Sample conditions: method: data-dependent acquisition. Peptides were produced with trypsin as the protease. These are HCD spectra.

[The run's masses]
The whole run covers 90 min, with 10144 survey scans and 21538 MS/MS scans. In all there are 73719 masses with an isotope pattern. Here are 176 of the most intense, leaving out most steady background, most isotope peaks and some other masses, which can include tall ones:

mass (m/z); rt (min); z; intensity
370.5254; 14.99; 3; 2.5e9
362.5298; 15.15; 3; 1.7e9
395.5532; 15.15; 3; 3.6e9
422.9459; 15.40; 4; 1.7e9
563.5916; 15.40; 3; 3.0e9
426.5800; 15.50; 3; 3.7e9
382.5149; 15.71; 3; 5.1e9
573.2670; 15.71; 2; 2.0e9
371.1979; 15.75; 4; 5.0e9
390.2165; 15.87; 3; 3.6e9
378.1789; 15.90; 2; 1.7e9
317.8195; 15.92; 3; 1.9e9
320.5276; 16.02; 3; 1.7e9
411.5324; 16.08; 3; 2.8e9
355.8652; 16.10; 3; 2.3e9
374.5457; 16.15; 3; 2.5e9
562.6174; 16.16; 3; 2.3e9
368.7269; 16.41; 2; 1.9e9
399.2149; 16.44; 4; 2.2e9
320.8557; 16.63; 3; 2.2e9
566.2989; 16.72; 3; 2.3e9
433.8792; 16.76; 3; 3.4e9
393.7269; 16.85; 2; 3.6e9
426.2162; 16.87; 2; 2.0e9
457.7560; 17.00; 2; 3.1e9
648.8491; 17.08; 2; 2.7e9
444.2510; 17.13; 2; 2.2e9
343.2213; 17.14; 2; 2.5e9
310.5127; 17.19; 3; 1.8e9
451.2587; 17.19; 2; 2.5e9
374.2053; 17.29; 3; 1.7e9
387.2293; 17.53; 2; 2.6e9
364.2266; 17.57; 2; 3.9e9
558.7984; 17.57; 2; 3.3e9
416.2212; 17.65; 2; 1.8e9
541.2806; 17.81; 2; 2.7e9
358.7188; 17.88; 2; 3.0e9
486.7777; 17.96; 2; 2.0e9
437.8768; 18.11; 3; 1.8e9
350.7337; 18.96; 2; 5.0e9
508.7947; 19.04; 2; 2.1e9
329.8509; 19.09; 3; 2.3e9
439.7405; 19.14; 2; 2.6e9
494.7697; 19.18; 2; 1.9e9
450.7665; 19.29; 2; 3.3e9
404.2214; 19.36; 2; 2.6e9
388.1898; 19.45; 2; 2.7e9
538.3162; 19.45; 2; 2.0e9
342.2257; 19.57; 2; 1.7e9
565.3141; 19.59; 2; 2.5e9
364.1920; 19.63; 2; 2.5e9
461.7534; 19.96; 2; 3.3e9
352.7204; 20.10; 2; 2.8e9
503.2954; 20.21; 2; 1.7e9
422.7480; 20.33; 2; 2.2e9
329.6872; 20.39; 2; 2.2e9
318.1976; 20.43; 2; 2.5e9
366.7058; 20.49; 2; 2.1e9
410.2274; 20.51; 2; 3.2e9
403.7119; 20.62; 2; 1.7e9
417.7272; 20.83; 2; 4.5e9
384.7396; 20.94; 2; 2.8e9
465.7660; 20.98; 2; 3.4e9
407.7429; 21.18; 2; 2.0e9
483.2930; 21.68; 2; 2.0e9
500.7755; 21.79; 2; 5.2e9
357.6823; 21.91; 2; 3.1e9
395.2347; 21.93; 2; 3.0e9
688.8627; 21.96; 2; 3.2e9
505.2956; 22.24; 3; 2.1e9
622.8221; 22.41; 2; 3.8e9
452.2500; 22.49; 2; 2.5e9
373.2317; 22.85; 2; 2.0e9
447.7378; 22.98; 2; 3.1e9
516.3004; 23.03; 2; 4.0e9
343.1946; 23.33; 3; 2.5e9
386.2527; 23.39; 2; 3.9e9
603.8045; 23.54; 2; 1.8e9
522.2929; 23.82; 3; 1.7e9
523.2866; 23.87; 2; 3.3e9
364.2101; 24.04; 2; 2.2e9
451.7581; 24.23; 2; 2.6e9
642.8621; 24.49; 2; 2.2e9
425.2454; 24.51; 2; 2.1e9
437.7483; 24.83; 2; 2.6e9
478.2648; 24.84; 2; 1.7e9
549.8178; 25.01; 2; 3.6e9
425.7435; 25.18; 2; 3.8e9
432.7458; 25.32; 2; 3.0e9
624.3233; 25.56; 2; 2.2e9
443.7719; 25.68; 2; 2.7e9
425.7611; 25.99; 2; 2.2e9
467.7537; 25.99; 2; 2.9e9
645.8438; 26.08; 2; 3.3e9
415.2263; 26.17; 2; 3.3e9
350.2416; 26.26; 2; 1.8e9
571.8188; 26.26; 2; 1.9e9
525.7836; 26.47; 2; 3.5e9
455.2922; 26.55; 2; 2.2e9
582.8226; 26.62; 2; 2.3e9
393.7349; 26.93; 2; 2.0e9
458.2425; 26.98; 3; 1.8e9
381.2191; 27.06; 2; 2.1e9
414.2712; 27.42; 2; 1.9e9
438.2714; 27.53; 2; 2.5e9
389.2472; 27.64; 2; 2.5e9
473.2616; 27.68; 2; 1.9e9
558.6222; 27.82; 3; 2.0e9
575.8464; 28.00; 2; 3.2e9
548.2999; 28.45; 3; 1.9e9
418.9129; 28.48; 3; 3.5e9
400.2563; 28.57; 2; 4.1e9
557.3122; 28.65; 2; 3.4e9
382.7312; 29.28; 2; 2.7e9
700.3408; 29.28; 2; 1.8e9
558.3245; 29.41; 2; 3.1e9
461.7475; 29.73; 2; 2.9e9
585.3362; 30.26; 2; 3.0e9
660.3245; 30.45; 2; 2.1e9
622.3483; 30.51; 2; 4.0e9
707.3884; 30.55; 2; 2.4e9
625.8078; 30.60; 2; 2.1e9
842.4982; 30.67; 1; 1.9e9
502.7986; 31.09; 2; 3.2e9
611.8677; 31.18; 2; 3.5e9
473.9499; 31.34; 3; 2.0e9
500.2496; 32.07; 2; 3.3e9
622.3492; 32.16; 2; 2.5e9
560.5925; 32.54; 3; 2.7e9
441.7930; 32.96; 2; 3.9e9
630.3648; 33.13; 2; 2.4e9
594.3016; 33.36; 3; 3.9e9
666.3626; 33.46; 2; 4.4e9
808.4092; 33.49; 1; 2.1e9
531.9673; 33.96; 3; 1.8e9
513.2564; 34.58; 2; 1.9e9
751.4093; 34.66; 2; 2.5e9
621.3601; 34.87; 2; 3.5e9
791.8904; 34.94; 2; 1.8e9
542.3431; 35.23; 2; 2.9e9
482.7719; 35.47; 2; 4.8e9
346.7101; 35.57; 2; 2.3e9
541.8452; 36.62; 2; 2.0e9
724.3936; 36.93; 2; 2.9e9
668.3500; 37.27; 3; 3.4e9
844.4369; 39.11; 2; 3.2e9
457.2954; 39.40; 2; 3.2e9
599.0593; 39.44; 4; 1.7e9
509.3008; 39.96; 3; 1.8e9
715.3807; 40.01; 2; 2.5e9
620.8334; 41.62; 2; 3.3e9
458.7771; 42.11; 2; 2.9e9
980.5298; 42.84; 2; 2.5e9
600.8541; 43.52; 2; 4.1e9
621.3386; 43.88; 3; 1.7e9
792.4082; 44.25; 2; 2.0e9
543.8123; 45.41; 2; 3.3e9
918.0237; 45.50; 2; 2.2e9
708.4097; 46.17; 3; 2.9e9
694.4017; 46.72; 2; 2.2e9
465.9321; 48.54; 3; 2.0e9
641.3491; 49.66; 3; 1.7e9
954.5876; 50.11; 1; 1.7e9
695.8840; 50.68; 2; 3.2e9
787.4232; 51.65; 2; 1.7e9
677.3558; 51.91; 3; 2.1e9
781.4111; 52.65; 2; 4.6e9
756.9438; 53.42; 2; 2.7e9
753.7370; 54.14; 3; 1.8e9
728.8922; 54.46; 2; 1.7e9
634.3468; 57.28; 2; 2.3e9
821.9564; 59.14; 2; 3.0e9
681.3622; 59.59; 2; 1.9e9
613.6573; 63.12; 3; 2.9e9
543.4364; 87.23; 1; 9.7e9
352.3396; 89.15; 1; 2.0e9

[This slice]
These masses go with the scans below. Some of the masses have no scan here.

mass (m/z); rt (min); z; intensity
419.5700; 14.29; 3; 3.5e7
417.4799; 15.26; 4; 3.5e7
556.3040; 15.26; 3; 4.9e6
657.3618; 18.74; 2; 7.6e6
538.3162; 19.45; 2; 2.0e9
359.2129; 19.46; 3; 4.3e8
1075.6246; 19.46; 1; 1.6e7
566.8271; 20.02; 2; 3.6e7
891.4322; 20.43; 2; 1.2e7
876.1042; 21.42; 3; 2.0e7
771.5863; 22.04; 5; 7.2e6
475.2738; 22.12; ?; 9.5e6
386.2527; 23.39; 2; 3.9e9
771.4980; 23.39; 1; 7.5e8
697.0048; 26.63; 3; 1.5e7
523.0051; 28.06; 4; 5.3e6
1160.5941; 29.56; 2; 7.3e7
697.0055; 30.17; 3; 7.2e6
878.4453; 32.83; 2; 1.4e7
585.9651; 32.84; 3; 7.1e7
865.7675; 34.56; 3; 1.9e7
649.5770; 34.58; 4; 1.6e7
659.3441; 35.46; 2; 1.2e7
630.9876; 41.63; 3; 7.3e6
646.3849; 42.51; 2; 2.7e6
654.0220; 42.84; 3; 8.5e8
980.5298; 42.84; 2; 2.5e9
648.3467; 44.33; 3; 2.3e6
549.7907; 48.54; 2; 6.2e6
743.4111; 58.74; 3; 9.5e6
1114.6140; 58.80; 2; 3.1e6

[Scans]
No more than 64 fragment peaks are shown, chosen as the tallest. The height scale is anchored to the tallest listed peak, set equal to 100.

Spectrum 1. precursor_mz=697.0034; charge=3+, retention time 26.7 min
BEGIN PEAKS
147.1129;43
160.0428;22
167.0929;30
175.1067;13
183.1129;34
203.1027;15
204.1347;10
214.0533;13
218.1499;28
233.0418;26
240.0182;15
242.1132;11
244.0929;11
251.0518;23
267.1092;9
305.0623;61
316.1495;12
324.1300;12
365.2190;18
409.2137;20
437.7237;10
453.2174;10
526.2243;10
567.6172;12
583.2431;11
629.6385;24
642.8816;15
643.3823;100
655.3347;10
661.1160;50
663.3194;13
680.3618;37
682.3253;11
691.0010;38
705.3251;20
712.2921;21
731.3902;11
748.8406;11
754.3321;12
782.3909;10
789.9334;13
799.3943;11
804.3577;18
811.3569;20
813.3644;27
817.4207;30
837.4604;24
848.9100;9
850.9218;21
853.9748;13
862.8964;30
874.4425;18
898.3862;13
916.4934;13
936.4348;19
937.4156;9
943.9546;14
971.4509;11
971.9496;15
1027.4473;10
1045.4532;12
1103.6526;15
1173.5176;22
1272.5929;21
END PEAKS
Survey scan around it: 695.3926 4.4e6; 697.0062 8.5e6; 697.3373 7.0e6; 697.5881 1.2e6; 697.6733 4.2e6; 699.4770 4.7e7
Assignments: 147.1129 y1 | 218.1499 y2 | 365.2190 y3 | 183.1129 y3²⁺ | 680.3618 y6 | 817.4207 y7 | 409.2137 y7²⁺ | 916.4934 y8 | 782.3909 y13²⁺ | 850.9218 y14²⁺ | 943.9546 y16²⁺ | 629.6385 y16³⁺ | 663.3194 y17³⁺ | 203.1027 b2 | 526.2243 b5 | 712.2921 b6 | 811.3569 b7 | 898.3862 b8 | 1045.4532 b9 | 1173.5176 b10 | 1272.5929 b11 | 705.3251 b12²⁺ | 748.8406 b13²⁺ | 813.3644 b14²⁺ | 862.8964 b15²⁺ | 936.4348 b16²⁺ | 971.9496 b17²⁺ | 242.1132 b3-H2O | 1027.4473 b9-H2O | 804.3577 b14-H2O²⁺ | 175.1067 a2 | 691.0010 parent-H2O³⁺ | 267.1092 int EH | 316.1495 int SEV | 324.1300 int HE[+57.0215]
Best match: TTGEHE[+57.0215]VSFQVHSEVFAK - 70% / TTGEH[+57.0215]EVSFQVHSEVFAK - 20%
Positional isomers that this scan does not fully resolve.

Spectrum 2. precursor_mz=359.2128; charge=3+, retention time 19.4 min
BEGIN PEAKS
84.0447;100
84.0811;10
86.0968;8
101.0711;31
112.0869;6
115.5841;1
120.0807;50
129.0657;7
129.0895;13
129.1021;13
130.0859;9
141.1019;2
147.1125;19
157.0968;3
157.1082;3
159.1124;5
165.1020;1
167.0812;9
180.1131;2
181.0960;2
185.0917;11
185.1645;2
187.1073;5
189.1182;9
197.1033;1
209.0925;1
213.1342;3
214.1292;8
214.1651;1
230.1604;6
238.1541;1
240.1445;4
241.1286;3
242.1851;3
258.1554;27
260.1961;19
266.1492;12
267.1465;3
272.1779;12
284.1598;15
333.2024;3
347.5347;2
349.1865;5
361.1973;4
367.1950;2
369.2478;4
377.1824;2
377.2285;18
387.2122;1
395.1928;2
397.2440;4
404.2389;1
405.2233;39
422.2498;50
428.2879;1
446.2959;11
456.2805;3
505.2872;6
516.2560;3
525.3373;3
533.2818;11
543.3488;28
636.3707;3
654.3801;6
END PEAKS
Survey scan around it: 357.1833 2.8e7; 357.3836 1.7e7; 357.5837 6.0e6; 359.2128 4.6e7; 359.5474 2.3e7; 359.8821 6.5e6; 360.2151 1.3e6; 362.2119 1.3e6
Assignments: 147.1125 y1 | 260.1961 y2 | 446.2959 y4 | 543.3488 y5 | 272.1779 y5²⁺ | 258.1554 b2 | 405.2233 b3 | 533.2818 b4 | 267.1465 b4²⁺ | 129.1021 y1-H2O | 130.0859 y1-NH3 | 242.1851 y2-H2O | 428.2879 y4-H2O | 525.3373 y5-H2O | 654.3801 y6-NH3 | 240.1445 b2-H2O | 241.1286 b2-NH3 | 387.2122 b3-H2O | 516.2560 b4-NH3 | 230.1604 a2 | 377.2285 a3 | 505.2872 a4 | 157.0968 int PS-CO | 159.1124 int SV-CO | 167.0812 int PS-H2O | 185.0917 int PS | 187.1073 int SV | 266.1492 int PSV-H2O | 284.1598 int PSV | 377.1824 int TFQ | 397.2440 int PSVL | 84.0447 immonium Q-NH3 | 84.0811 immonium K-NH3 | 86.0968 immonium L/I | 101.0711 immonium Q | 112.0869 immonium R-NH3 | 120.0807 immonium F
Best match: RTFQPSVLK - 99%

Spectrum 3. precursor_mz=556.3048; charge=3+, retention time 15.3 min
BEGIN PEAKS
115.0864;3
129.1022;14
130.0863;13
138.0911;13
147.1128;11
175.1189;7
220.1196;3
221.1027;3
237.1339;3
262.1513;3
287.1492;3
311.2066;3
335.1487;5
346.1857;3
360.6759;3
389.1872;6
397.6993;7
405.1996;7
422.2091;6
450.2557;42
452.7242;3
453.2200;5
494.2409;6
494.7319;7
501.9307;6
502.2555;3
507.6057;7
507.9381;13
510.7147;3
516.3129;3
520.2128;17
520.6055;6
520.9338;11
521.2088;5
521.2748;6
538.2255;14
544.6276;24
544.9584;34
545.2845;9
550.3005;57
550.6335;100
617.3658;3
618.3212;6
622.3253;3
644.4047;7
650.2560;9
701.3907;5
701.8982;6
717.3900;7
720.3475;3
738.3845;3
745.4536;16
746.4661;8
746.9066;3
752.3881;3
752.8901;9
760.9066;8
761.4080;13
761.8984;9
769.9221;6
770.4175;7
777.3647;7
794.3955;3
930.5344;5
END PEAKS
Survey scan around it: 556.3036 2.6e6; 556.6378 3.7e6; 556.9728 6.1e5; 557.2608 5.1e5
Assignments: 147.1128 y1 | 644.4047 y5 | 745.4536 y6 | 930.5344 y8 | 701.3907 y12²⁺ | 769.9221 y13²⁺ | 794.3955 b7 | 397.6993 b7²⁺ | 760.9066 b13²⁺ | 129.1022 y1-H2O | 130.0863 y1-NH3 | 761.4080 y13-NH3²⁺ | 405.1996 b3-NH3 | 720.3475 b6-NH3 | 360.6759 b6-NH3²⁺ | 777.3647 b7-NH3 | 389.1872 b7-NH3²⁺ | 452.7242 b8-H2O²⁺ | 453.2200 b8-NH3²⁺ | 752.3881 b13-NH3²⁺ | 550.3005 parent-H2O³⁺ | 550.6335 parent-NH3³⁺ | 701.8982 y12²⁺ 13C | 770.4175 y13²⁺ 13C
Best match: QHRVSEGQTVRLEK - 99%

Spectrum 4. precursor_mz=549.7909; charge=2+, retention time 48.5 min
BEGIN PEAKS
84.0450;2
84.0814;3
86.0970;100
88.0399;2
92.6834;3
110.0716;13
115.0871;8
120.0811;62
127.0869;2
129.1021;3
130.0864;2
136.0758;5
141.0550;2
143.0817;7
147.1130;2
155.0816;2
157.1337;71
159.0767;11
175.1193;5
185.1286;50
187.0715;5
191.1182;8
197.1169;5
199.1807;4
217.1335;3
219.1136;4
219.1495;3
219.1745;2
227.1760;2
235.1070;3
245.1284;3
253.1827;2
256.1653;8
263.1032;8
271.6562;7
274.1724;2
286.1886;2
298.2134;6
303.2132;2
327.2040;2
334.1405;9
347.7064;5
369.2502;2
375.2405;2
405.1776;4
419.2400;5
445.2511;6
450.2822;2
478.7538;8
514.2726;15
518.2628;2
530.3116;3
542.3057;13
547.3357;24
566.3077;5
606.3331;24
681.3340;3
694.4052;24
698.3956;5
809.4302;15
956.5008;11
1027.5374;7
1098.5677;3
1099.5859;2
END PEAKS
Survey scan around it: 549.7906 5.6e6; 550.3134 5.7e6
Assignments: 147.1130 y1 | 303.2132 y2 | 450.2822 y3 | 547.3357 y4 | 274.1724 y4²⁺ | 694.4052 y5 | 347.7064 y5²⁺ | 809.4302 y6 | 956.5008 y7 | 478.7538 y7²⁺ | 1027.5374 y8 | 514.2726 y8²⁺ | 143.0817 b2 | 405.1776 b4 | 129.1021 y1-H2O | 130.0864 y1-NH3 | 286.1886 y2-NH3 | 530.3116 y4-NH3 | 115.0871 a2 | 1098.5677 parent | 334.1405 int AFD | 84.0814 immonium K-NH3 | 88.0399 immonium D | 120.0811 immonium F
Best match: AAFDFPFRK - 99%

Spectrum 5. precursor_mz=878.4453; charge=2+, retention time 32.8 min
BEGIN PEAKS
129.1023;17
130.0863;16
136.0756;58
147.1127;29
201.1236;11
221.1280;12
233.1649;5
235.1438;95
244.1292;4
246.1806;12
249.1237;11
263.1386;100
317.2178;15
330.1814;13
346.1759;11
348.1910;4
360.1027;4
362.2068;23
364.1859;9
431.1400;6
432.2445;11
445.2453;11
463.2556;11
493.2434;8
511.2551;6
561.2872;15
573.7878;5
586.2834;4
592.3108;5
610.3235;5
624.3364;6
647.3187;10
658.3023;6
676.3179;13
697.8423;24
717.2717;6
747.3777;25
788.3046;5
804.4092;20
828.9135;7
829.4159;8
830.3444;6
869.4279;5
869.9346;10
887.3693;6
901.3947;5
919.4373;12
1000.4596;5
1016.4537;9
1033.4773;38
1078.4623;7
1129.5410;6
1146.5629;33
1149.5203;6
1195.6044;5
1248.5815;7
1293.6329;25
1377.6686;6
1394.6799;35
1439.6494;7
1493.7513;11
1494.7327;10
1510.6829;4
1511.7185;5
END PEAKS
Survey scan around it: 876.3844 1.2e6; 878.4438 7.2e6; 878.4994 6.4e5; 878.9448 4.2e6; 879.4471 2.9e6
Assignments: 147.1127 y1 | 246.1806 y2 | 317.2178 y3 | 432.2445 y4 | 561.2872 y5 | 676.3179 y6 | 804.4092 y7 | 919.4373 y8 | 1033.4773 y9 | 1146.5629 y10 | 573.7878 y10²⁺ | 1293.6329 y11 | 647.3187 y11²⁺ | 1394.6799 y12 | 697.8423 y12²⁺ | 1493.7513 y13 | 747.3777 y13²⁺ | 828.9135 y14²⁺ | 263.1386 b2 | 362.2068 b3 | 463.2556 b4 | 610.3235 b5 | 1195.6044 b10 | 129.1023 y1-H2O | 130.0863 y1-NH3 | 658.3023 y6-H2O | 1016.4537 y9-NH3 | 1129.5410 y10-NH3 | 445.2453 b4-H2O | 592.3108 b5-H2O | 235.1438 a2 | 869.9346 parent-NH3²⁺ | 201.1236 int VT | 221.1280 int TF-CO | 244.1292 int DK | 249.1237 int TF | 330.1814 int VTF-H2O | 346.1759 int YVT-H2O | 348.1910 int VTF | 360.1027 int DED | 364.1859 int YVT | 431.1400 int DEDA | 511.2551 int YVTF | 136.0756 immonium Y | 829.4159 y14²⁺ 13C
Best match: VYVTFLNDKDEDAVK - 99%

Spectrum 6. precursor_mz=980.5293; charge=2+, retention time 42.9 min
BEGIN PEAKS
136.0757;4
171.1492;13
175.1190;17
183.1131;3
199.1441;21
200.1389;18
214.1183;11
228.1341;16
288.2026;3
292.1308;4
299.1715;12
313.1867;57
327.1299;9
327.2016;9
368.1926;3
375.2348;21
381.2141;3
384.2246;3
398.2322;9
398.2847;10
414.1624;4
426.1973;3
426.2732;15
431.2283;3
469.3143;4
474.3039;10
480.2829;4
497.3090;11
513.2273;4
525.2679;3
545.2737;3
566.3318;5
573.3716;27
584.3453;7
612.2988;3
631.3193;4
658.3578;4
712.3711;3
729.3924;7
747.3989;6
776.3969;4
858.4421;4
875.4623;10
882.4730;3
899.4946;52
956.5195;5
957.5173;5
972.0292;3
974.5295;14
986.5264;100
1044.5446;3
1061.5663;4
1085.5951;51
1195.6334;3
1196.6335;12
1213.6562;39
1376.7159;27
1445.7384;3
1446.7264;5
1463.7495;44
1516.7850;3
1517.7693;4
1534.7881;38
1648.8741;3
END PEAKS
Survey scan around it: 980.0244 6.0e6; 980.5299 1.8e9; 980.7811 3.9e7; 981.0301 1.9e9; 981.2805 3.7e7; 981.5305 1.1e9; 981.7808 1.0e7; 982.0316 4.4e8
Assignments: 175.1190 y1 | 288.2026 y2 | 375.2348 y3 | 474.3039 y4 | 573.3716 y5 | 899.4946 y8 | 986.5264 y9 | 1085.5951 y10 | 1213.6562 y11 | 1376.7159 y12 | 1463.7495 y13 | 1534.7881 y14 | 199.1441 b2 | 313.1867 b3 | 426.2732 b4 | 497.3090 b5 | 584.3453 b6 | 747.3989 b7 | 875.4623 b8 | 974.5295 b9 | 1061.5663 b10 | 882.4730 y8-NH3 | 1195.6334 y11-H2O | 1196.6335 y11-NH3 | 1445.7384 y13-H2O | 1446.7264 y13-NH3 | 1516.7850 y14-H2O | 1517.7693 y14-NH3 | 480.2829 b5-NH3 | 566.3318 b6-H2O | 729.3924 b7-H2O | 858.4421 b8-NH3 | 956.5195 b9-H2O | 1044.5446 b10-NH3 | 171.1492 a2 | 469.3143 a5 | 200.1389 int NI-CO | 214.1183 int VN | 228.1341 int NI | 292.1308 int YQ | 299.1715 int NIA | 327.1299 int PND | 327.2016 int VNI | 414.1624 int SPND | 426.1973 int PNDV | 525.2679 int PNDVV | 612.2988 int PNDVVS | 136.0757 immonium Y | 957.5173 b9-H2O 13C
Best match: VVNIASYQVSPNDVVSIR - 99%

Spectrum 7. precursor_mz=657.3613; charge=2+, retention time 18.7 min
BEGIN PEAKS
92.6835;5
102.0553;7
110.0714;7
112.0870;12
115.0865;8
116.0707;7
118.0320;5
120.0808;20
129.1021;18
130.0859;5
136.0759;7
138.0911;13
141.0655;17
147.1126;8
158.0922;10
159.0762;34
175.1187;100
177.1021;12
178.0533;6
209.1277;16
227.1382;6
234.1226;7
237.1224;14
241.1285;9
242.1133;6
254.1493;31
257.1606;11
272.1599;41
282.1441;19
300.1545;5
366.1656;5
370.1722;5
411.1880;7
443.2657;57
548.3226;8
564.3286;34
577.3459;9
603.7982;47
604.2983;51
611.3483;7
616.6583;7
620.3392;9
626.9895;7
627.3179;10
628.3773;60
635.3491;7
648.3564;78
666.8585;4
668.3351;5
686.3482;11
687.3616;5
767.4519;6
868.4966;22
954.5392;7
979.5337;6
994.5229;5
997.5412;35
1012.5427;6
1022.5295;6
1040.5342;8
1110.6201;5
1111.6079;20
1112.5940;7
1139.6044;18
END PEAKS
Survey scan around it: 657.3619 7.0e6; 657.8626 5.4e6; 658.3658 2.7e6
Assignments: 175.1187 y1 | 628.3773 y6 | 443.2657 y8²⁺ | 564.3286 y10²⁺ | 300.1545 b2 | 686.3482 b5 | 1040.5342 b9 | 1139.6044 b10 | 158.0922 y1-NH3 | 257.1606 y2-NH3 | 611.3483 y6-NH3 | 767.4519 y7-NH3 | 868.4966 y8-NH3 | 997.5412 y9-NH3 | 1110.6201 y10-NH3 | 282.1441 b2-H2O | 411.1880 b3-H2O | 668.3351 b5-H2O | 1022.5295 b9-H2O | 159.0762 a1 | 272.1599 a2 | 1012.5427 a9 | 1111.6079 a10 | 648.3564 parent-H2O²⁺ | 242.1133 int PGS | 102.0553 immonium E | 112.0870 immonium R-NH3
Best match: E[+57.0215]IETRPGSIVR - 60% / [+57.0215]-EIETRPGSIVR - 25%
Positional isomers that this scan does not fully resolve.

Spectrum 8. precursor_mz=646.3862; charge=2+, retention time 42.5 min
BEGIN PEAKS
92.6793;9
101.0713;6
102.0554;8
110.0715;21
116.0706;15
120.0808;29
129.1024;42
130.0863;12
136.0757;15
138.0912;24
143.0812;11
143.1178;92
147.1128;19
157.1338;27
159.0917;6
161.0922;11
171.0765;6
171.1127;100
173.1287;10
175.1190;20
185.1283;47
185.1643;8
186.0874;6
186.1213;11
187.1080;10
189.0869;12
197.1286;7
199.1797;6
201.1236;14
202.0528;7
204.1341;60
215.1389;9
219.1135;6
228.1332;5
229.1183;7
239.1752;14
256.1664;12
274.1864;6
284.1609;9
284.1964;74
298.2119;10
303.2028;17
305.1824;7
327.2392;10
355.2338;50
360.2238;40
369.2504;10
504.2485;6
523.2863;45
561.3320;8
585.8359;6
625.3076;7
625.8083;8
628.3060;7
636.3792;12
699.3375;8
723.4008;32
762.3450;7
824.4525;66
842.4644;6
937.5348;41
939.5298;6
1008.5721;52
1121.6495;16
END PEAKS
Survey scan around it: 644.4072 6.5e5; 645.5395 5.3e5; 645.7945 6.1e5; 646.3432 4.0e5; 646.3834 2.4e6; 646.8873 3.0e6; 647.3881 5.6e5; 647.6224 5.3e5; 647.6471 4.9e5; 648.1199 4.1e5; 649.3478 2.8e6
Assignments: 147.1128 y1 | 204.1341 y2 | 303.2028 y3 | 360.2238 y4 | 523.2863 y5 | 723.4008 y7 | 824.4525 y8 | 937.5348 y9 | 1008.5721 y10 | 1121.6495 y11 | 561.3320 y11²⁺ | 171.1127 b2 | 284.1964 b3 | 355.2338 b4 | 129.1024 y1-H2O | 130.0863 y1-NH3 | 187.1080 y2-NH3 | 143.1178 a2 | 327.2392 a4 | 157.1338 int IA-CO | 161.0922 int TS-CO | 171.0765 int TS-H2O | 173.1287 int SI-CO | 185.1283 int IA | 189.0869 int TS | 197.1286 int LT-H2O | 201.1236 int SI | 215.1389 int LT | 298.2119 int IAL | 136.0757 immonium Y
Best match: AVIALTSIYGVGK - 99%

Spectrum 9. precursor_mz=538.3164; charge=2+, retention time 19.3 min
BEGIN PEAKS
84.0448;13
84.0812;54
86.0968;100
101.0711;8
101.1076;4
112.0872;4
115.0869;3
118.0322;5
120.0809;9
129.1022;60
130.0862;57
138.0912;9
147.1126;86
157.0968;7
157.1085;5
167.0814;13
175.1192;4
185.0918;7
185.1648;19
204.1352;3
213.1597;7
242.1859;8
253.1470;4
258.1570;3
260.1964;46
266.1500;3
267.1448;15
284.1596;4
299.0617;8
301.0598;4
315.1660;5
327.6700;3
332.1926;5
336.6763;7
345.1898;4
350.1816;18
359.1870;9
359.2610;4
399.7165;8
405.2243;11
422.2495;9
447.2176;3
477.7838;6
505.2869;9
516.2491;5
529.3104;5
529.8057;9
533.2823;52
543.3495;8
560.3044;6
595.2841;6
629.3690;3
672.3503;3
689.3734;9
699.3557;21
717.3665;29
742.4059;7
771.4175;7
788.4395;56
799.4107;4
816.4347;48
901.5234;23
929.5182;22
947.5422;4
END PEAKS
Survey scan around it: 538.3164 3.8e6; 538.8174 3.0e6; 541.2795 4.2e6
The same neutral mass as scan 2, in a different charge state and at about the same time. Shared peaks include scan 2's b2, b3, b4, b4²⁺, y1, y2 and y5.
Assignments: 147.1126 y1 | 260.1964 y2 | 359.2610 y3 | 543.3495 y5 | 258.1570 b2 | 405.2243 b3 | 533.2823 b4 | 267.1448 b4²⁺ | 717.3665 b6 | 359.1870 b6²⁺ | 816.4347 b7 | 929.5182 b8 | 129.1022 y1-H2O | 130.0862 y1-NH3 | 242.1859 y2-H2O | 699.3557 b6-H2O | 350.1816 b6-H2O²⁺ | 799.4107 b7-NH3 | 399.7165 b7-H2O²⁺ | 505.2869 a4 | 689.3734 a6 | 788.4395 a7 | 901.5234 a8 | 529.3104 parent-H2O²⁺ | 529.8057 parent-NH3²⁺ | 157.0968 int PS-CO | 167.0814 int PS-H2O | 185.0918 int PS | 185.1648 int VL-CO | 213.1597 int VL | 266.1500 int PSV-H2O | 284.1596 int PSV | 84.0448 immonium Q-NH3 | 84.0812 immonium K-NH3 | 86.0968 immonium L/I | 101.0711 immonium Q | 101.1076 immonium K | 112.0872 immonium R-NH3 | 120.0809 immonium F
Best match: RTFQPSVLK - 99%

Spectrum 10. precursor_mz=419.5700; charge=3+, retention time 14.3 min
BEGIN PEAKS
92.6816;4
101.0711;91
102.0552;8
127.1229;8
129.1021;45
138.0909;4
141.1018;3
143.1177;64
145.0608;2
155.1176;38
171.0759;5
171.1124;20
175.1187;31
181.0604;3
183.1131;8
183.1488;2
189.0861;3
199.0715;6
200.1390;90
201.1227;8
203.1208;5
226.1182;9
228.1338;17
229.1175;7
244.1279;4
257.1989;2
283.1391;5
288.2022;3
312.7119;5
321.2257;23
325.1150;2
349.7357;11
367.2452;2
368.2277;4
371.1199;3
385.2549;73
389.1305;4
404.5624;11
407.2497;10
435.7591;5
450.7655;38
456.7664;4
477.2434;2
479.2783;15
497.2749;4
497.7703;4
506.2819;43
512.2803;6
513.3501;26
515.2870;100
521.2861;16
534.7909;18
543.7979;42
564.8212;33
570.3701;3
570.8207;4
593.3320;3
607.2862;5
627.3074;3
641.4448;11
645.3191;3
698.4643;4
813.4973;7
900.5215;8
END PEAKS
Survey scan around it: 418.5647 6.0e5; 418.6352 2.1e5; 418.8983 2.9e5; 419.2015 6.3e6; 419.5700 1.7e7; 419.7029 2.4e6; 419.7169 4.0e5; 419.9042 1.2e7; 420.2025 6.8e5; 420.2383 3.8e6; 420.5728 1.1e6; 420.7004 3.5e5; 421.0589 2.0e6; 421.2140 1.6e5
Assignments: 175.1187 y1 | 288.2022 y2 | 385.2549 y3 | 513.3501 y4 | 641.4448 y5 | 321.2257 y5²⁺ | 813.4973 y7 | 407.2497 y7²⁺ | 900.5215 y8 | 450.7655 y8²⁺ | 515.2870 y9²⁺ | 564.8212 y10²⁺ | 228.1338 b2 | 367.2452 y3-H2O | 368.2277 y3-NH3 | 312.7119 y5-NH3²⁺ | 506.2819 y9-H2O²⁺ | 101.0711 a1 | 200.1390 a2 | 145.0608 int SG | 201.1227 int VE-CO | 229.1175 int VE | 244.1279 int DK | 257.1989 int KK | 389.1305 int ESGD | 102.0552 immonium E
Best match: [+57.0215]-AVESGDKKPLR - 45% / AVE[+57.0215]SGDKKPLR - 15% / AVESGD[+57.0215]KKPLR - 5% / other - 35%
Positional isomers that this scan does not fully resolve.

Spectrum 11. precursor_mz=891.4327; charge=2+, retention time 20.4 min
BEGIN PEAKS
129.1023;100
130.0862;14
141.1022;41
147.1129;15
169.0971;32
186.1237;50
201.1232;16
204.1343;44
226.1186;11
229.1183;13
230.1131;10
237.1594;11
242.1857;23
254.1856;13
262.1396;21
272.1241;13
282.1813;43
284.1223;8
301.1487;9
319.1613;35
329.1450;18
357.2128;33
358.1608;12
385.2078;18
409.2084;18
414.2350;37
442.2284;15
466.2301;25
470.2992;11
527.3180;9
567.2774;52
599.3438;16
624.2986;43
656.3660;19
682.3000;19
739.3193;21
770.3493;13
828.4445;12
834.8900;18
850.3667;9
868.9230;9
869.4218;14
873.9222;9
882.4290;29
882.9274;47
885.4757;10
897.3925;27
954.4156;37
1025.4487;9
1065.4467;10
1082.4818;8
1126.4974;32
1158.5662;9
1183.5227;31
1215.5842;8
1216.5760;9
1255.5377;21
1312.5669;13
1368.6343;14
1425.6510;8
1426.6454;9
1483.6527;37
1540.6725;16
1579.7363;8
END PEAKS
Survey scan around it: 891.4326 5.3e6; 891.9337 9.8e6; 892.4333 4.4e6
Assignments: 147.1129 y1 | 319.1613 y2 | 466.2301 y3 | 567.2774 y4 | 624.2986 y5 | 739.3193 y6 | 954.4156 y8 | 1082.4818 y9 | 1183.5227 y10 | 1312.5669 y11 | 1425.6510 y12 | 1540.6725 y13 | 834.8900 y14²⁺ | 242.1857 b2 | 357.2128 b3 | 470.2992 b4 | 599.3438 b5 | 828.4445 b7 | 1158.5662 b10 | 1215.5842 b11 | 129.1023 y1-H2O | 130.0862 y1-NH3 | 301.1487 y2-H2O | 1065.4467 y9-NH3 | 882.4290 parent-H2O²⁺ | 201.1232 int DL-CO | 229.1183 int DL | 230.1131 int TQ | 358.1608 int DLE | 882.9274 parent-H2O²⁺ 13C | 1426.6454 y12 13C
Best match: LKDLETQSQDGTFD[+57.0215]K - 70% / other - 30%

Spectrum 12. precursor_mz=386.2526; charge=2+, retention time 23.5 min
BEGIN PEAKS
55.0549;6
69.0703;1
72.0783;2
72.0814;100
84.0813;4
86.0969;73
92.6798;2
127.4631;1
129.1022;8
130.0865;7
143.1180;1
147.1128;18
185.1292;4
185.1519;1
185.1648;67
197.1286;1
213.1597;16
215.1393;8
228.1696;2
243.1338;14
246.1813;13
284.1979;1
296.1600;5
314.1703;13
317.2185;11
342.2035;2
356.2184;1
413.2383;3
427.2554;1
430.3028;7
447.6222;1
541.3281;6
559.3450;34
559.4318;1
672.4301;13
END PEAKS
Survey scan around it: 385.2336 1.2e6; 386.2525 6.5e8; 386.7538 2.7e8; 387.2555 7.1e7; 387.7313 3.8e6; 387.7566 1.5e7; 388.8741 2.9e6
Assignments: 147.1128 y1 | 246.1813 y2 | 317.2185 y3 | 430.3028 y4 | 559.3450 y5 | 672.4301 y6 | 213.1597 b2 | 342.2035 b3 | 129.1022 y1-H2O | 130.0865 y1-NH3 | 228.1696 y2-H2O | 185.1648 a2 | 185.1292 int IA | 215.1393 int IE-CO | 243.1338 int IE | 284.1979 int IAV | 296.1600 int EIA-H2O | 314.1703 int EIA | 356.2184 int IEI | 413.2383 int EIAV | 427.2554 int IEIA | 72.0814 immonium V | 84.0813 immonium K-NH3 | 86.0969 immonium L/I
Best match: VIEIAVK - 99%

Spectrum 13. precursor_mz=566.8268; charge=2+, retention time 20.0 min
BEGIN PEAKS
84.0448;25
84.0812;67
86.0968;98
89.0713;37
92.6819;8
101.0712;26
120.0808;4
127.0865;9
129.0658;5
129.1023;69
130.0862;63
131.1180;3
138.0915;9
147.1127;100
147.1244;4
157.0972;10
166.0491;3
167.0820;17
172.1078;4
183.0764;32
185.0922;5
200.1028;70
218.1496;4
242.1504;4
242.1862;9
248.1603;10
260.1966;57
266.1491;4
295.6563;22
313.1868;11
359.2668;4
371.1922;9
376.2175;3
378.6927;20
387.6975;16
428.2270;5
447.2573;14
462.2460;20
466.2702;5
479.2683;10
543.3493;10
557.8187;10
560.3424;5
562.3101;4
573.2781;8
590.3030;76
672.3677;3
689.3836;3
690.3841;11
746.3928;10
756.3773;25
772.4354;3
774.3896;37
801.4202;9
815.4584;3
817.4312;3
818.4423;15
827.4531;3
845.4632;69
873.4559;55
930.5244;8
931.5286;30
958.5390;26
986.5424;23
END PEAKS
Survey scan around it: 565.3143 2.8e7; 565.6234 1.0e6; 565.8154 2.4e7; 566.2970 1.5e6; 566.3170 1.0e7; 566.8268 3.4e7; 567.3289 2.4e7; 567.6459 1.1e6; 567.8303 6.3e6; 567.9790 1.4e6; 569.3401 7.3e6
Assignments: 147.1127 y1 | 260.1966 y2 | 359.2668 y3 | 543.3493 y5 | 462.2460 b3 | 590.3030 b4 | 295.6563 b4²⁺ | 774.3896 b6 | 387.6975 b6²⁺ | 873.4559 b7 | 986.5424 b8 | 129.1023 y1-H2O | 130.0862 y1-NH3 | 242.1862 y2-H2O | 573.2781 b4-NH3 | 756.3773 b6-H2O | 378.6927 b6-H2O²⁺ | 428.2270 b7-H2O²⁺ | 562.3101 a4 | 746.3928 a6 | 845.4632 a7 | 557.8187 parent-H2O²⁺ | 157.0972 int PS-CO | 167.0820 int PS-H2O | 185.0922 int PS | 84.0448 immonium Q-NH3 | 84.0812 immonium K-NH3 | 86.0968 immonium L/I | 101.0712 immonium Q | 120.0808 immonium F
Best match: [+57.0215]-RTFQPSVLK - 30% / other - 70%

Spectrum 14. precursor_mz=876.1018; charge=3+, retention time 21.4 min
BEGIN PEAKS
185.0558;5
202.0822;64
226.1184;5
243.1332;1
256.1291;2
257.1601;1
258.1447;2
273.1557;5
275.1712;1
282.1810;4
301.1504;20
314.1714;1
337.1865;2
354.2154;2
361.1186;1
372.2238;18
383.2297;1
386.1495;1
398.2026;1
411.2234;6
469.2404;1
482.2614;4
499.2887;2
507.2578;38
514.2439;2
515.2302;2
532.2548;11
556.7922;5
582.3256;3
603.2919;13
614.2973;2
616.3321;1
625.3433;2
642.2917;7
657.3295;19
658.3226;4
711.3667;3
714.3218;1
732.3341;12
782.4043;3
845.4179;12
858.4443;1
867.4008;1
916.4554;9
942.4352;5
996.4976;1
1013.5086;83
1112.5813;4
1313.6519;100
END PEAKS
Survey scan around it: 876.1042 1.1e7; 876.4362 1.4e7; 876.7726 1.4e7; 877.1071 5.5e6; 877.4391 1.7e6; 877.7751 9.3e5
Assignments: -
Best match: no confident match

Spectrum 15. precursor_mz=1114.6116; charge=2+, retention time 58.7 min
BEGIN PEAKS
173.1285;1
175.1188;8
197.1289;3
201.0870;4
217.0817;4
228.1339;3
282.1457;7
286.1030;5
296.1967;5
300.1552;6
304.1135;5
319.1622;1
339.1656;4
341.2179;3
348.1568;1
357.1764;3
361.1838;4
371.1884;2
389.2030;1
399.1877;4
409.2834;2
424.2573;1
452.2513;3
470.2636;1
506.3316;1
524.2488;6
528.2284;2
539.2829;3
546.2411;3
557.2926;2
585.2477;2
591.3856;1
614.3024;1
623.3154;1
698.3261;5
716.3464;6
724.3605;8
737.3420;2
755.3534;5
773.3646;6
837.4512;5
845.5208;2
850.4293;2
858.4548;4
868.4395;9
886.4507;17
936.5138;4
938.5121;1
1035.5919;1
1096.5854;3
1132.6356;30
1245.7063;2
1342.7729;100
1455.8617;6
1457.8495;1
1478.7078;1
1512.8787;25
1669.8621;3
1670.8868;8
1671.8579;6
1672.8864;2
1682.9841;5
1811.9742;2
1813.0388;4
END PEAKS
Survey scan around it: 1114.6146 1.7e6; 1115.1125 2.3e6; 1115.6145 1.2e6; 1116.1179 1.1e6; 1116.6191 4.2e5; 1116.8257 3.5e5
Assignments: 175.1188 y1 | 361.1838 y3 | 524.2488 y4 | 623.3154 y5 | 724.3605 y6 | 837.4512 y7 | 936.5138 y8 | 1035.5919 y9 | 1132.6356 y10 | 1342.7729 y12 | 1455.8617 y13 | 1512.8787 y14 | 1682.9841 y15 | 217.0817 b2 | 304.1135 b3 | 546.2411 b5 | 716.3464 b6 | 773.3646 b7 | 886.4507 b8 | 1096.5854 b10 | 286.1030 b3-H2O | 399.1877 b4-H2O | 528.2284 b5-H2O | 755.3534 b7-H2O | 868.4395 b8-H2O | 858.4548 a8 | 197.1289 int PV | 228.1339 int K[+42.0106]G | 282.1457 int EK[+42.0106]-H2O | 296.1967 int PVV | 300.1552 int EK[+42.0106] | 339.1656 int EK[+42.0106]G-H2O | 341.2179 int K[+42.0106]GL | 357.1764 int EK[+42.0106]G | 409.2834 int IPVV | 470.2636 int IEK[+42.0106]G | 506.3316 int PIPVV
Best match: TDSIEK[+42.0106]GLPIPVVITVYADR - 90%

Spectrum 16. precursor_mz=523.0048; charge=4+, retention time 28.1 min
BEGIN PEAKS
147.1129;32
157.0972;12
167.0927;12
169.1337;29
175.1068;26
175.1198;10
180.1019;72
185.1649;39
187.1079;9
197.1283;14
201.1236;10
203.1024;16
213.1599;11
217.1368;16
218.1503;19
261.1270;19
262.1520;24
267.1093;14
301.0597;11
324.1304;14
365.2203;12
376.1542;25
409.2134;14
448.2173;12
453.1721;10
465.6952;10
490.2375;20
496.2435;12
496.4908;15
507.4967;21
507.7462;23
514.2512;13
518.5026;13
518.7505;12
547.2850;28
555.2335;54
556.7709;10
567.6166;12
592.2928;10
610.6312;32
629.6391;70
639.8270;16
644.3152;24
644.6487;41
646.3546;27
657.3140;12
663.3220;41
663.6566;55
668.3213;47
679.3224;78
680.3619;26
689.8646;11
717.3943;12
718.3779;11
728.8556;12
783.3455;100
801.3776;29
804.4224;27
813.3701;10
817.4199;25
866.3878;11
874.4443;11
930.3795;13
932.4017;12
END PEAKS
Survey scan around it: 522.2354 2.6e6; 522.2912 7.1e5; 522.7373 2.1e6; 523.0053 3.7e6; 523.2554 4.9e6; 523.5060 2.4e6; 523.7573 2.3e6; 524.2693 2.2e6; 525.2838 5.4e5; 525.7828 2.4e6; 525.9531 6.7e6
Assignments: -
Best match: none found

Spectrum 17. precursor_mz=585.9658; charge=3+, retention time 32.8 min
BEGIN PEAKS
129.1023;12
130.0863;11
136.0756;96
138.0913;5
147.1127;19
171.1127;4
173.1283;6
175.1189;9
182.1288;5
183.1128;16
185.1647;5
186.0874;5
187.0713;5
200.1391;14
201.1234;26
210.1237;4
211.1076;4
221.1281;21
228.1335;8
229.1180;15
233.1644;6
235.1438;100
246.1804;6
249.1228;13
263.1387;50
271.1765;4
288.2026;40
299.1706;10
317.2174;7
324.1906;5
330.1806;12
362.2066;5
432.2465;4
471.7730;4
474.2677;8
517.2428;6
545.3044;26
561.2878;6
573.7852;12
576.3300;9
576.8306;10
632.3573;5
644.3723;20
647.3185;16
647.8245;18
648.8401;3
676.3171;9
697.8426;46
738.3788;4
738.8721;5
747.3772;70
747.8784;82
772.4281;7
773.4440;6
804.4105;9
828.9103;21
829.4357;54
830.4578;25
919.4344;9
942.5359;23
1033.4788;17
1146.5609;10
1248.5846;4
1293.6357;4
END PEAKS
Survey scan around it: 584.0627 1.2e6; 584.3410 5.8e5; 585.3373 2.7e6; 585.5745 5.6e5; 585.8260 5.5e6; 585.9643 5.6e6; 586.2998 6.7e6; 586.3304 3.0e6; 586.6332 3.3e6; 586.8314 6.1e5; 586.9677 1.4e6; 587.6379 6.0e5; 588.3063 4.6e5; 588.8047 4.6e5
Same neutral mass as scan 5, at another charge and at about the same time. Shared peaks include scan 5's y9, y10, y10²⁺, y11, y11²⁺, y12²⁺, y13²⁺ and y14²⁺.
Assignments: 147.1127 y1 | 246.1804 y2 | 317.2174 y3 | 432.2465 y4 | 561.2878 y5 | 676.3171 y6 | 804.4105 y7 | 919.4344 y8 | 1033.4788 y9 | 517.2428 y9²⁺ | 1146.5609 y10 | 573.7852 y10²⁺ | 1293.6357 y11 | 647.3185 y11²⁺ | 697.8426 y12²⁺ | 747.3772 y13²⁺ | 828.9103 y14²⁺ | 263.1387 b2 | 362.2066 b3 | 129.1023 y1-H2O | 130.0863 y1-NH3 | 738.3788 y13-H2O²⁺ | 235.1438 a2 | 171.1127 int AV | 173.1283 int VT-CO | 183.1128 int VT-H2O | 187.0713 int DA | 201.1234 int VT | 221.1281 int TF-CO | 249.1228 int TF | 136.0756 immonium Y | 647.8245 y11²⁺ 13C | 747.8784 y13²⁺ 13C
Best match: VYVTFLNDKDEDAVK - 99%
Looks chimeric with: QVIGQVAADLR/2 at m/z 585.34, with 175.1189 y1 | 228.1335 b2 | 288.2026 y2 | 474.2677 y4 | 545.3044 y5 | 644.3723 y6 | 772.4281 y7 | 942.5359 y9

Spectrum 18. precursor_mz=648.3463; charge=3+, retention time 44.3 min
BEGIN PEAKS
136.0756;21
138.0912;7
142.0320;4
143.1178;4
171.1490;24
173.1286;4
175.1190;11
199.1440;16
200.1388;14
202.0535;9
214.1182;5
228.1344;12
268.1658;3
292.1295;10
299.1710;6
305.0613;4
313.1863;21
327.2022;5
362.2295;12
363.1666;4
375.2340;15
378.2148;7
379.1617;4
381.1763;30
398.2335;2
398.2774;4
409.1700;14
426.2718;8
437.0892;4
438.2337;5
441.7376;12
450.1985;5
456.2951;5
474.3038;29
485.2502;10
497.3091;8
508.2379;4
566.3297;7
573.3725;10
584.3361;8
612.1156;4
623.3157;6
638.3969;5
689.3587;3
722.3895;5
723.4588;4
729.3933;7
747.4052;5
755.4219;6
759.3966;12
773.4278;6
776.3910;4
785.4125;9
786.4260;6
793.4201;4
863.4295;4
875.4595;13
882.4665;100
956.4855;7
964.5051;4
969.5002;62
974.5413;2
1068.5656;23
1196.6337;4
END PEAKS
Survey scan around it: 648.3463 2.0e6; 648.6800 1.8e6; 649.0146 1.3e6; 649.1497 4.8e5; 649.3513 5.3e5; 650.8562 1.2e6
Compared with scan 6, the neutral mass is about 17.03 Da lighter. The peaks in common include that scan's b6, b7, b8, b9, y1, y3, y4 and y5. Moved by the same mass: scan 6's y8 to 882.4665, y9 to 969.5002, y10 to 1068.5656, y11 to 1196.6337.
Assignments: 175.1190 y1 | 375.2340 y3 | 474.3038 y4 | 573.3725 y5 | 785.4125 y7 | 882.4665 y8 | 441.7376 y8²⁺ | 969.5002 y9 | 485.2502 y9²⁺ | 1068.5656 y10 | 1196.6337 y11 | 199.1440 b2 | 313.1863 b3 | 426.2718 b4 | 497.3091 b5 | 584.3361 b6 | 747.4052 b7 | 875.4595 b8 | 974.5413 b9 | 456.2951 y4-H2O | 566.3297 b6-H2O | 729.3933 b7-H2O | 171.1490 a2 | 398.2774 a4 | 200.1388 int NI-CO | 214.1182 int VN | 228.1344 int NI | 292.1295 int YQ | 299.1710 int NIA | 327.2022 int VNI | 379.1617 int SYQ | 381.1763 int VSPN[-17.0265] | 409.1700 int PN[-17.0265]DV | 450.1985 int ASYQ | 508.2379 int PN[-17.0265]DVV | 136.0756 immonium Y
Best match: VVNIASYQVSPN[-17.0265]DVVSIR - 75% / other - 25%

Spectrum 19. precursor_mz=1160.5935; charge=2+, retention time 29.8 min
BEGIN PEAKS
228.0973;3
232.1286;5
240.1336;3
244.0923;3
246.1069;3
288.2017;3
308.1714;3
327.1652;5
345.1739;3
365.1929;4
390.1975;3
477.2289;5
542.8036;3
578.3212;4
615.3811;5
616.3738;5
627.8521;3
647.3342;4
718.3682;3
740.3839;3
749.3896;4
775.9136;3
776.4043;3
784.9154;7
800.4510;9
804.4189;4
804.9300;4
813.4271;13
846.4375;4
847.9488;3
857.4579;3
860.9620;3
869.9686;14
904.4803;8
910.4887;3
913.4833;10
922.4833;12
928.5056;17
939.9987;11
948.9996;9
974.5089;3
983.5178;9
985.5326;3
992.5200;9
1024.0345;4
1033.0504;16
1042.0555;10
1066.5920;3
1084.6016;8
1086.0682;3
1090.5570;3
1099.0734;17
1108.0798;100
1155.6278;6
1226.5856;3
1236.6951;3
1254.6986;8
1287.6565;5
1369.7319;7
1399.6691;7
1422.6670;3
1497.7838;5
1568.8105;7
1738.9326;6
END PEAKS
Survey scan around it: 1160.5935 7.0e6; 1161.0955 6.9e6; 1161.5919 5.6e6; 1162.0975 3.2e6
Assignments: 232.1286 y2 | 390.1975 y4 | 477.2289 y5 | 647.3342 y7 | 718.3682 y8 | 846.4375 y9 | 1287.6565 y14 | 1090.5570 b11 | 922.4833 b19²⁺ | 913.4833 b19-H2O²⁺ | 992.5200 b21-H2O²⁺ | 1086.0682 b23-NH3²⁺
Best match: [+57.0215]-KVSISTTMGAGVAVDQAGLSASVN - 35% / other - 65%

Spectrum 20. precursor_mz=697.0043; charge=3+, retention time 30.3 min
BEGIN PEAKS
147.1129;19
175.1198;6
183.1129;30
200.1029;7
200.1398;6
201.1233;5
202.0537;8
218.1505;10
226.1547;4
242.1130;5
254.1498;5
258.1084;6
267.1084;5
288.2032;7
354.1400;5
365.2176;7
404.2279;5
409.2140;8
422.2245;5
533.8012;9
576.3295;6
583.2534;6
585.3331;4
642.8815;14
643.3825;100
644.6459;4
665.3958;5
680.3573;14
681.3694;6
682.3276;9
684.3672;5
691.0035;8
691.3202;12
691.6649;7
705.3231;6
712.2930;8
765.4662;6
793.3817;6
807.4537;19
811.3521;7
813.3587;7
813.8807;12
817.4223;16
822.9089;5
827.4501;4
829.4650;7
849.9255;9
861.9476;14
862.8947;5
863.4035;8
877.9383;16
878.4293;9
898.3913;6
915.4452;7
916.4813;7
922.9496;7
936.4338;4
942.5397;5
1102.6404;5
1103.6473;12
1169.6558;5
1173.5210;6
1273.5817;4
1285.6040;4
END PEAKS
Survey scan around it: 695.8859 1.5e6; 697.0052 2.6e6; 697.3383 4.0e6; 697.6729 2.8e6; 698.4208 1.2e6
Assignments: 147.1129 y1 | 218.1505 y2 | 365.2176 y3 | 183.1129 y3²⁺ | 680.3573 y6 | 817.4223 y7 | 409.2140 y7²⁺ | 916.4813 y8 | 915.4452 y16²⁺ | 583.2534 b5 | 712.2930 b6 | 811.3521 b7 | 898.3913 b8 | 1173.5210 b10 | 705.3231 b12²⁺ | 813.3587 b14²⁺ | 862.8947 b15²⁺ | 936.4338 b16²⁺ | 200.1398 y2-H2O | 201.1233 y2-NH3 | 877.9383 y15-H2O²⁺ | 878.4293 y15-NH3²⁺ | 242.1130 b2-H2O | 691.0035 parent-H2O³⁺ | 691.3202 parent-NH3³⁺ | 354.1400 int HSE | 863.4035 b15²⁺ 13C
Best match: [+57.0215]-TTGEHEVSFQVHSEVFAK - 60% / TTGEH[+57.0215]EVSFQVHSEVFAK - 10% / other - 30%
Positional isomers that this scan does not fully resolve.

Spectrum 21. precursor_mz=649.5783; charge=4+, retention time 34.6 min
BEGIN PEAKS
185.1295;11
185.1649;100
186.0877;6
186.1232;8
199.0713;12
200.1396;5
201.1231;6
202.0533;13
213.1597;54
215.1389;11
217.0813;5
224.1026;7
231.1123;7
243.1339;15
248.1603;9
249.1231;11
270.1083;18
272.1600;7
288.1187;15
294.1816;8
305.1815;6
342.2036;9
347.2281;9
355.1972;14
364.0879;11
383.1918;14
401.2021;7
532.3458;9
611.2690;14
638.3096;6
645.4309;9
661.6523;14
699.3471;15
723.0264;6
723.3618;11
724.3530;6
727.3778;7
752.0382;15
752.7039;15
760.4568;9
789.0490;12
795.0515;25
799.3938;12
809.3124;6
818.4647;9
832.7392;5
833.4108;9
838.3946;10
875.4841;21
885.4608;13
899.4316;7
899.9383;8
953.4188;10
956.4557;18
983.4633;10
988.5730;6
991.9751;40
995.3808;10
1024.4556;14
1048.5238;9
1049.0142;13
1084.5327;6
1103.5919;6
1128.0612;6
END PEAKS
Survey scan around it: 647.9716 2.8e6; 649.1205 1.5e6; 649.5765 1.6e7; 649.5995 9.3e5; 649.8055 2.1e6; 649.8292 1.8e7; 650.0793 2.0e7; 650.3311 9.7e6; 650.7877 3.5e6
Assignments: 248.1603 y2 | 347.2281 y3 | 532.3458 y4 | 645.4309 y5 | 760.4568 y6 | 875.4841 y7 | 988.5730 y8 | 1103.5919 y9 | 799.3938 y14²⁺ | 899.4316 y16²⁺ | 956.4557 y17²⁺ | 991.9751 y18²⁺ | 661.6523 y18³⁺ | 1048.5238 y19²⁺ | 699.3471 y19³⁺ | 723.0264 y20³⁺ | 752.0382 y21³⁺ | 795.0515 y22³⁺ | 832.7392 y23³⁺ | 213.1597 b2 | 342.2036 b3 | 983.4633 y18-NH3²⁺ | 185.1649 a2 | 185.1295 int AI | 186.0877 int AN | 199.0713 int ES-H2O | 201.1231 int VT | 215.1389 int LE-CO | 217.0813 int ES | 243.1339 int LE | 270.1083 int ESA-H2O | 272.1600 int SAI | 288.1187 int ESA | 401.2021 int LESA | 723.3618 y20³⁺ 13C | 899.9383 y16²⁺ 13C
Best match: VLESAIANAEHNDGADIDDLK[+57.0215]VTK - 90%

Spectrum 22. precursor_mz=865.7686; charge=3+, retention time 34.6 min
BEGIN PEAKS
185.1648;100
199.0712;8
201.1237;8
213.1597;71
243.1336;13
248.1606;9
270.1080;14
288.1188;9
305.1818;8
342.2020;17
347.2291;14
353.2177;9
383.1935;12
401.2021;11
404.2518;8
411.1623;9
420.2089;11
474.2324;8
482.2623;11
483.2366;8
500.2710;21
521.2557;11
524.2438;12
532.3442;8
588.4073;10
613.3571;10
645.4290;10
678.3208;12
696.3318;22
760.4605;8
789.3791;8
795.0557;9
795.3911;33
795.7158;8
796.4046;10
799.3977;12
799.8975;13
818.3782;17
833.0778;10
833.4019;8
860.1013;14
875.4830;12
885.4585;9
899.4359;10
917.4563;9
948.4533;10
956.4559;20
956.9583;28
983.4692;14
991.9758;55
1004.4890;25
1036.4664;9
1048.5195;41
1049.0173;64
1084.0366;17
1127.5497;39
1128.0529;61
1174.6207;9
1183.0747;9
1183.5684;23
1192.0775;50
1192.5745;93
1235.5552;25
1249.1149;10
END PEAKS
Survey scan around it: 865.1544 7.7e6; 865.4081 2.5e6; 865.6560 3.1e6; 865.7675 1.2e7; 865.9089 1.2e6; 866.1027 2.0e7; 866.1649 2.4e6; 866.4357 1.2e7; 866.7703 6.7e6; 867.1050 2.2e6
Same neutral mass as scan 21, in a different charge state and at about the same time. Recurring here: that scan's y6, y7, y14²⁺, y16²⁺, y17²⁺, y18²⁺, y19²⁺ and y22³⁺.
Assignments: 248.1606 y2 | 347.2291 y3 | 532.3442 y4 | 645.4290 y5 | 760.4605 y6 | 875.4830 y7 | 1174.6207 y10 | 799.3977 y14²⁺ | 899.4359 y16²⁺ | 956.4559 y17²⁺ | 991.9758 y18²⁺ | 1048.5195 y19²⁺ | 1084.0366 y20²⁺ | 1127.5497 y21²⁺ | 1192.0775 y22²⁺ | 795.0557 y22³⁺ | 213.1597 b2 | 342.2020 b3 | 500.2710 b5 | 613.3571 b6 | 983.4692 y18-NH3²⁺ | 1183.0747 y22-H2O²⁺ | 1183.5684 y22-NH3²⁺ | 482.2623 b5-H2O | 185.1648 a2 | 860.1013 parent-NH3³⁺ | 201.1237 int VT | 243.1336 int LE | 270.1080 int ESA-H2O | 288.1188 int ESA | 401.2021 int LESA | 799.8975 y14²⁺ 13C | 956.9583 y17²⁺ 13C | 1049.0173 y19²⁺ 13C | 1128.0529 y21²⁺ 13C | 1192.5745 y22²⁺ 13C
Best match: VLESAIANAEHNDGADIDDLK[+57.0215]VTK - 65% / other - 35%

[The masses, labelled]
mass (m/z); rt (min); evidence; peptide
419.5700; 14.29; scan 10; [+57.0215]-AVESGDKKPLR (only a guess)
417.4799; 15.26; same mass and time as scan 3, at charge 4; QHRVSEGQTVRLEK
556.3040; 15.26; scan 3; QHRVSEGQTVRLEK
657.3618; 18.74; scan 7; E[+57.0215]IETRPGSIVR (site uncertain)
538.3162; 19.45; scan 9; RTFQPSVLK
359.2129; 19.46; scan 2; RTFQPSVLK
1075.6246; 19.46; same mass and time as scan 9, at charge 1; RTFQPSVLK
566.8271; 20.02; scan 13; [+57.0215]-RTFQPSVLK (only a guess)
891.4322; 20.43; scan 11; LKDLETQSQDGTFD[+57.0215]K (uncertain)
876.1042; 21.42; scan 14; unknown
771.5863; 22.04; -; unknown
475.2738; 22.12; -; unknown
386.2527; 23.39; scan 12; VIEIAVK
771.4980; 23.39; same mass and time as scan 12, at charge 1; VIEIAVK
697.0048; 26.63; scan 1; TTGEHE[+57.0215]VSFQVHSEVFAK (site uncertain)
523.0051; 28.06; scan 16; unknown
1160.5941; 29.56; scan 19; [+57.0215]-KVSISTTMGAGVAVDQAGLSASVN (only a guess)
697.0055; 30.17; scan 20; [+57.0215]-TTGEHEVSFQVHSEVFAK (uncertain)
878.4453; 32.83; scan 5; VYVTFLNDKDEDAVK
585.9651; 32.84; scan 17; VYVTFLNDKDEDAVK
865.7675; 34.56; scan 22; VLESAIANAEHNDGADIDDLK[+57.0215]VTK (uncertain)
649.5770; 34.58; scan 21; VLESAIANAEHNDGADIDDLK[+57.0215]VTK
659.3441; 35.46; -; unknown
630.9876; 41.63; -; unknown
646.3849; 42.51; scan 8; AVIALTSIYGVGK
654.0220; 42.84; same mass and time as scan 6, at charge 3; VVNIASYQVSPNDVVSIR
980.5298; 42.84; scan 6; VVNIASYQVSPNDVVSIR
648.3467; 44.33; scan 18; VVNIASYQVSPN[-17.0265]DVVSIR (uncertain)
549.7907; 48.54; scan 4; AAFDFPFRK
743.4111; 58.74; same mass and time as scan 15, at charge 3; TDSIEK[+42.0106]GLPIPVVITVYADR
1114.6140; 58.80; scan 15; TDSIEK[+42.0106]GLPIPVVITVYADR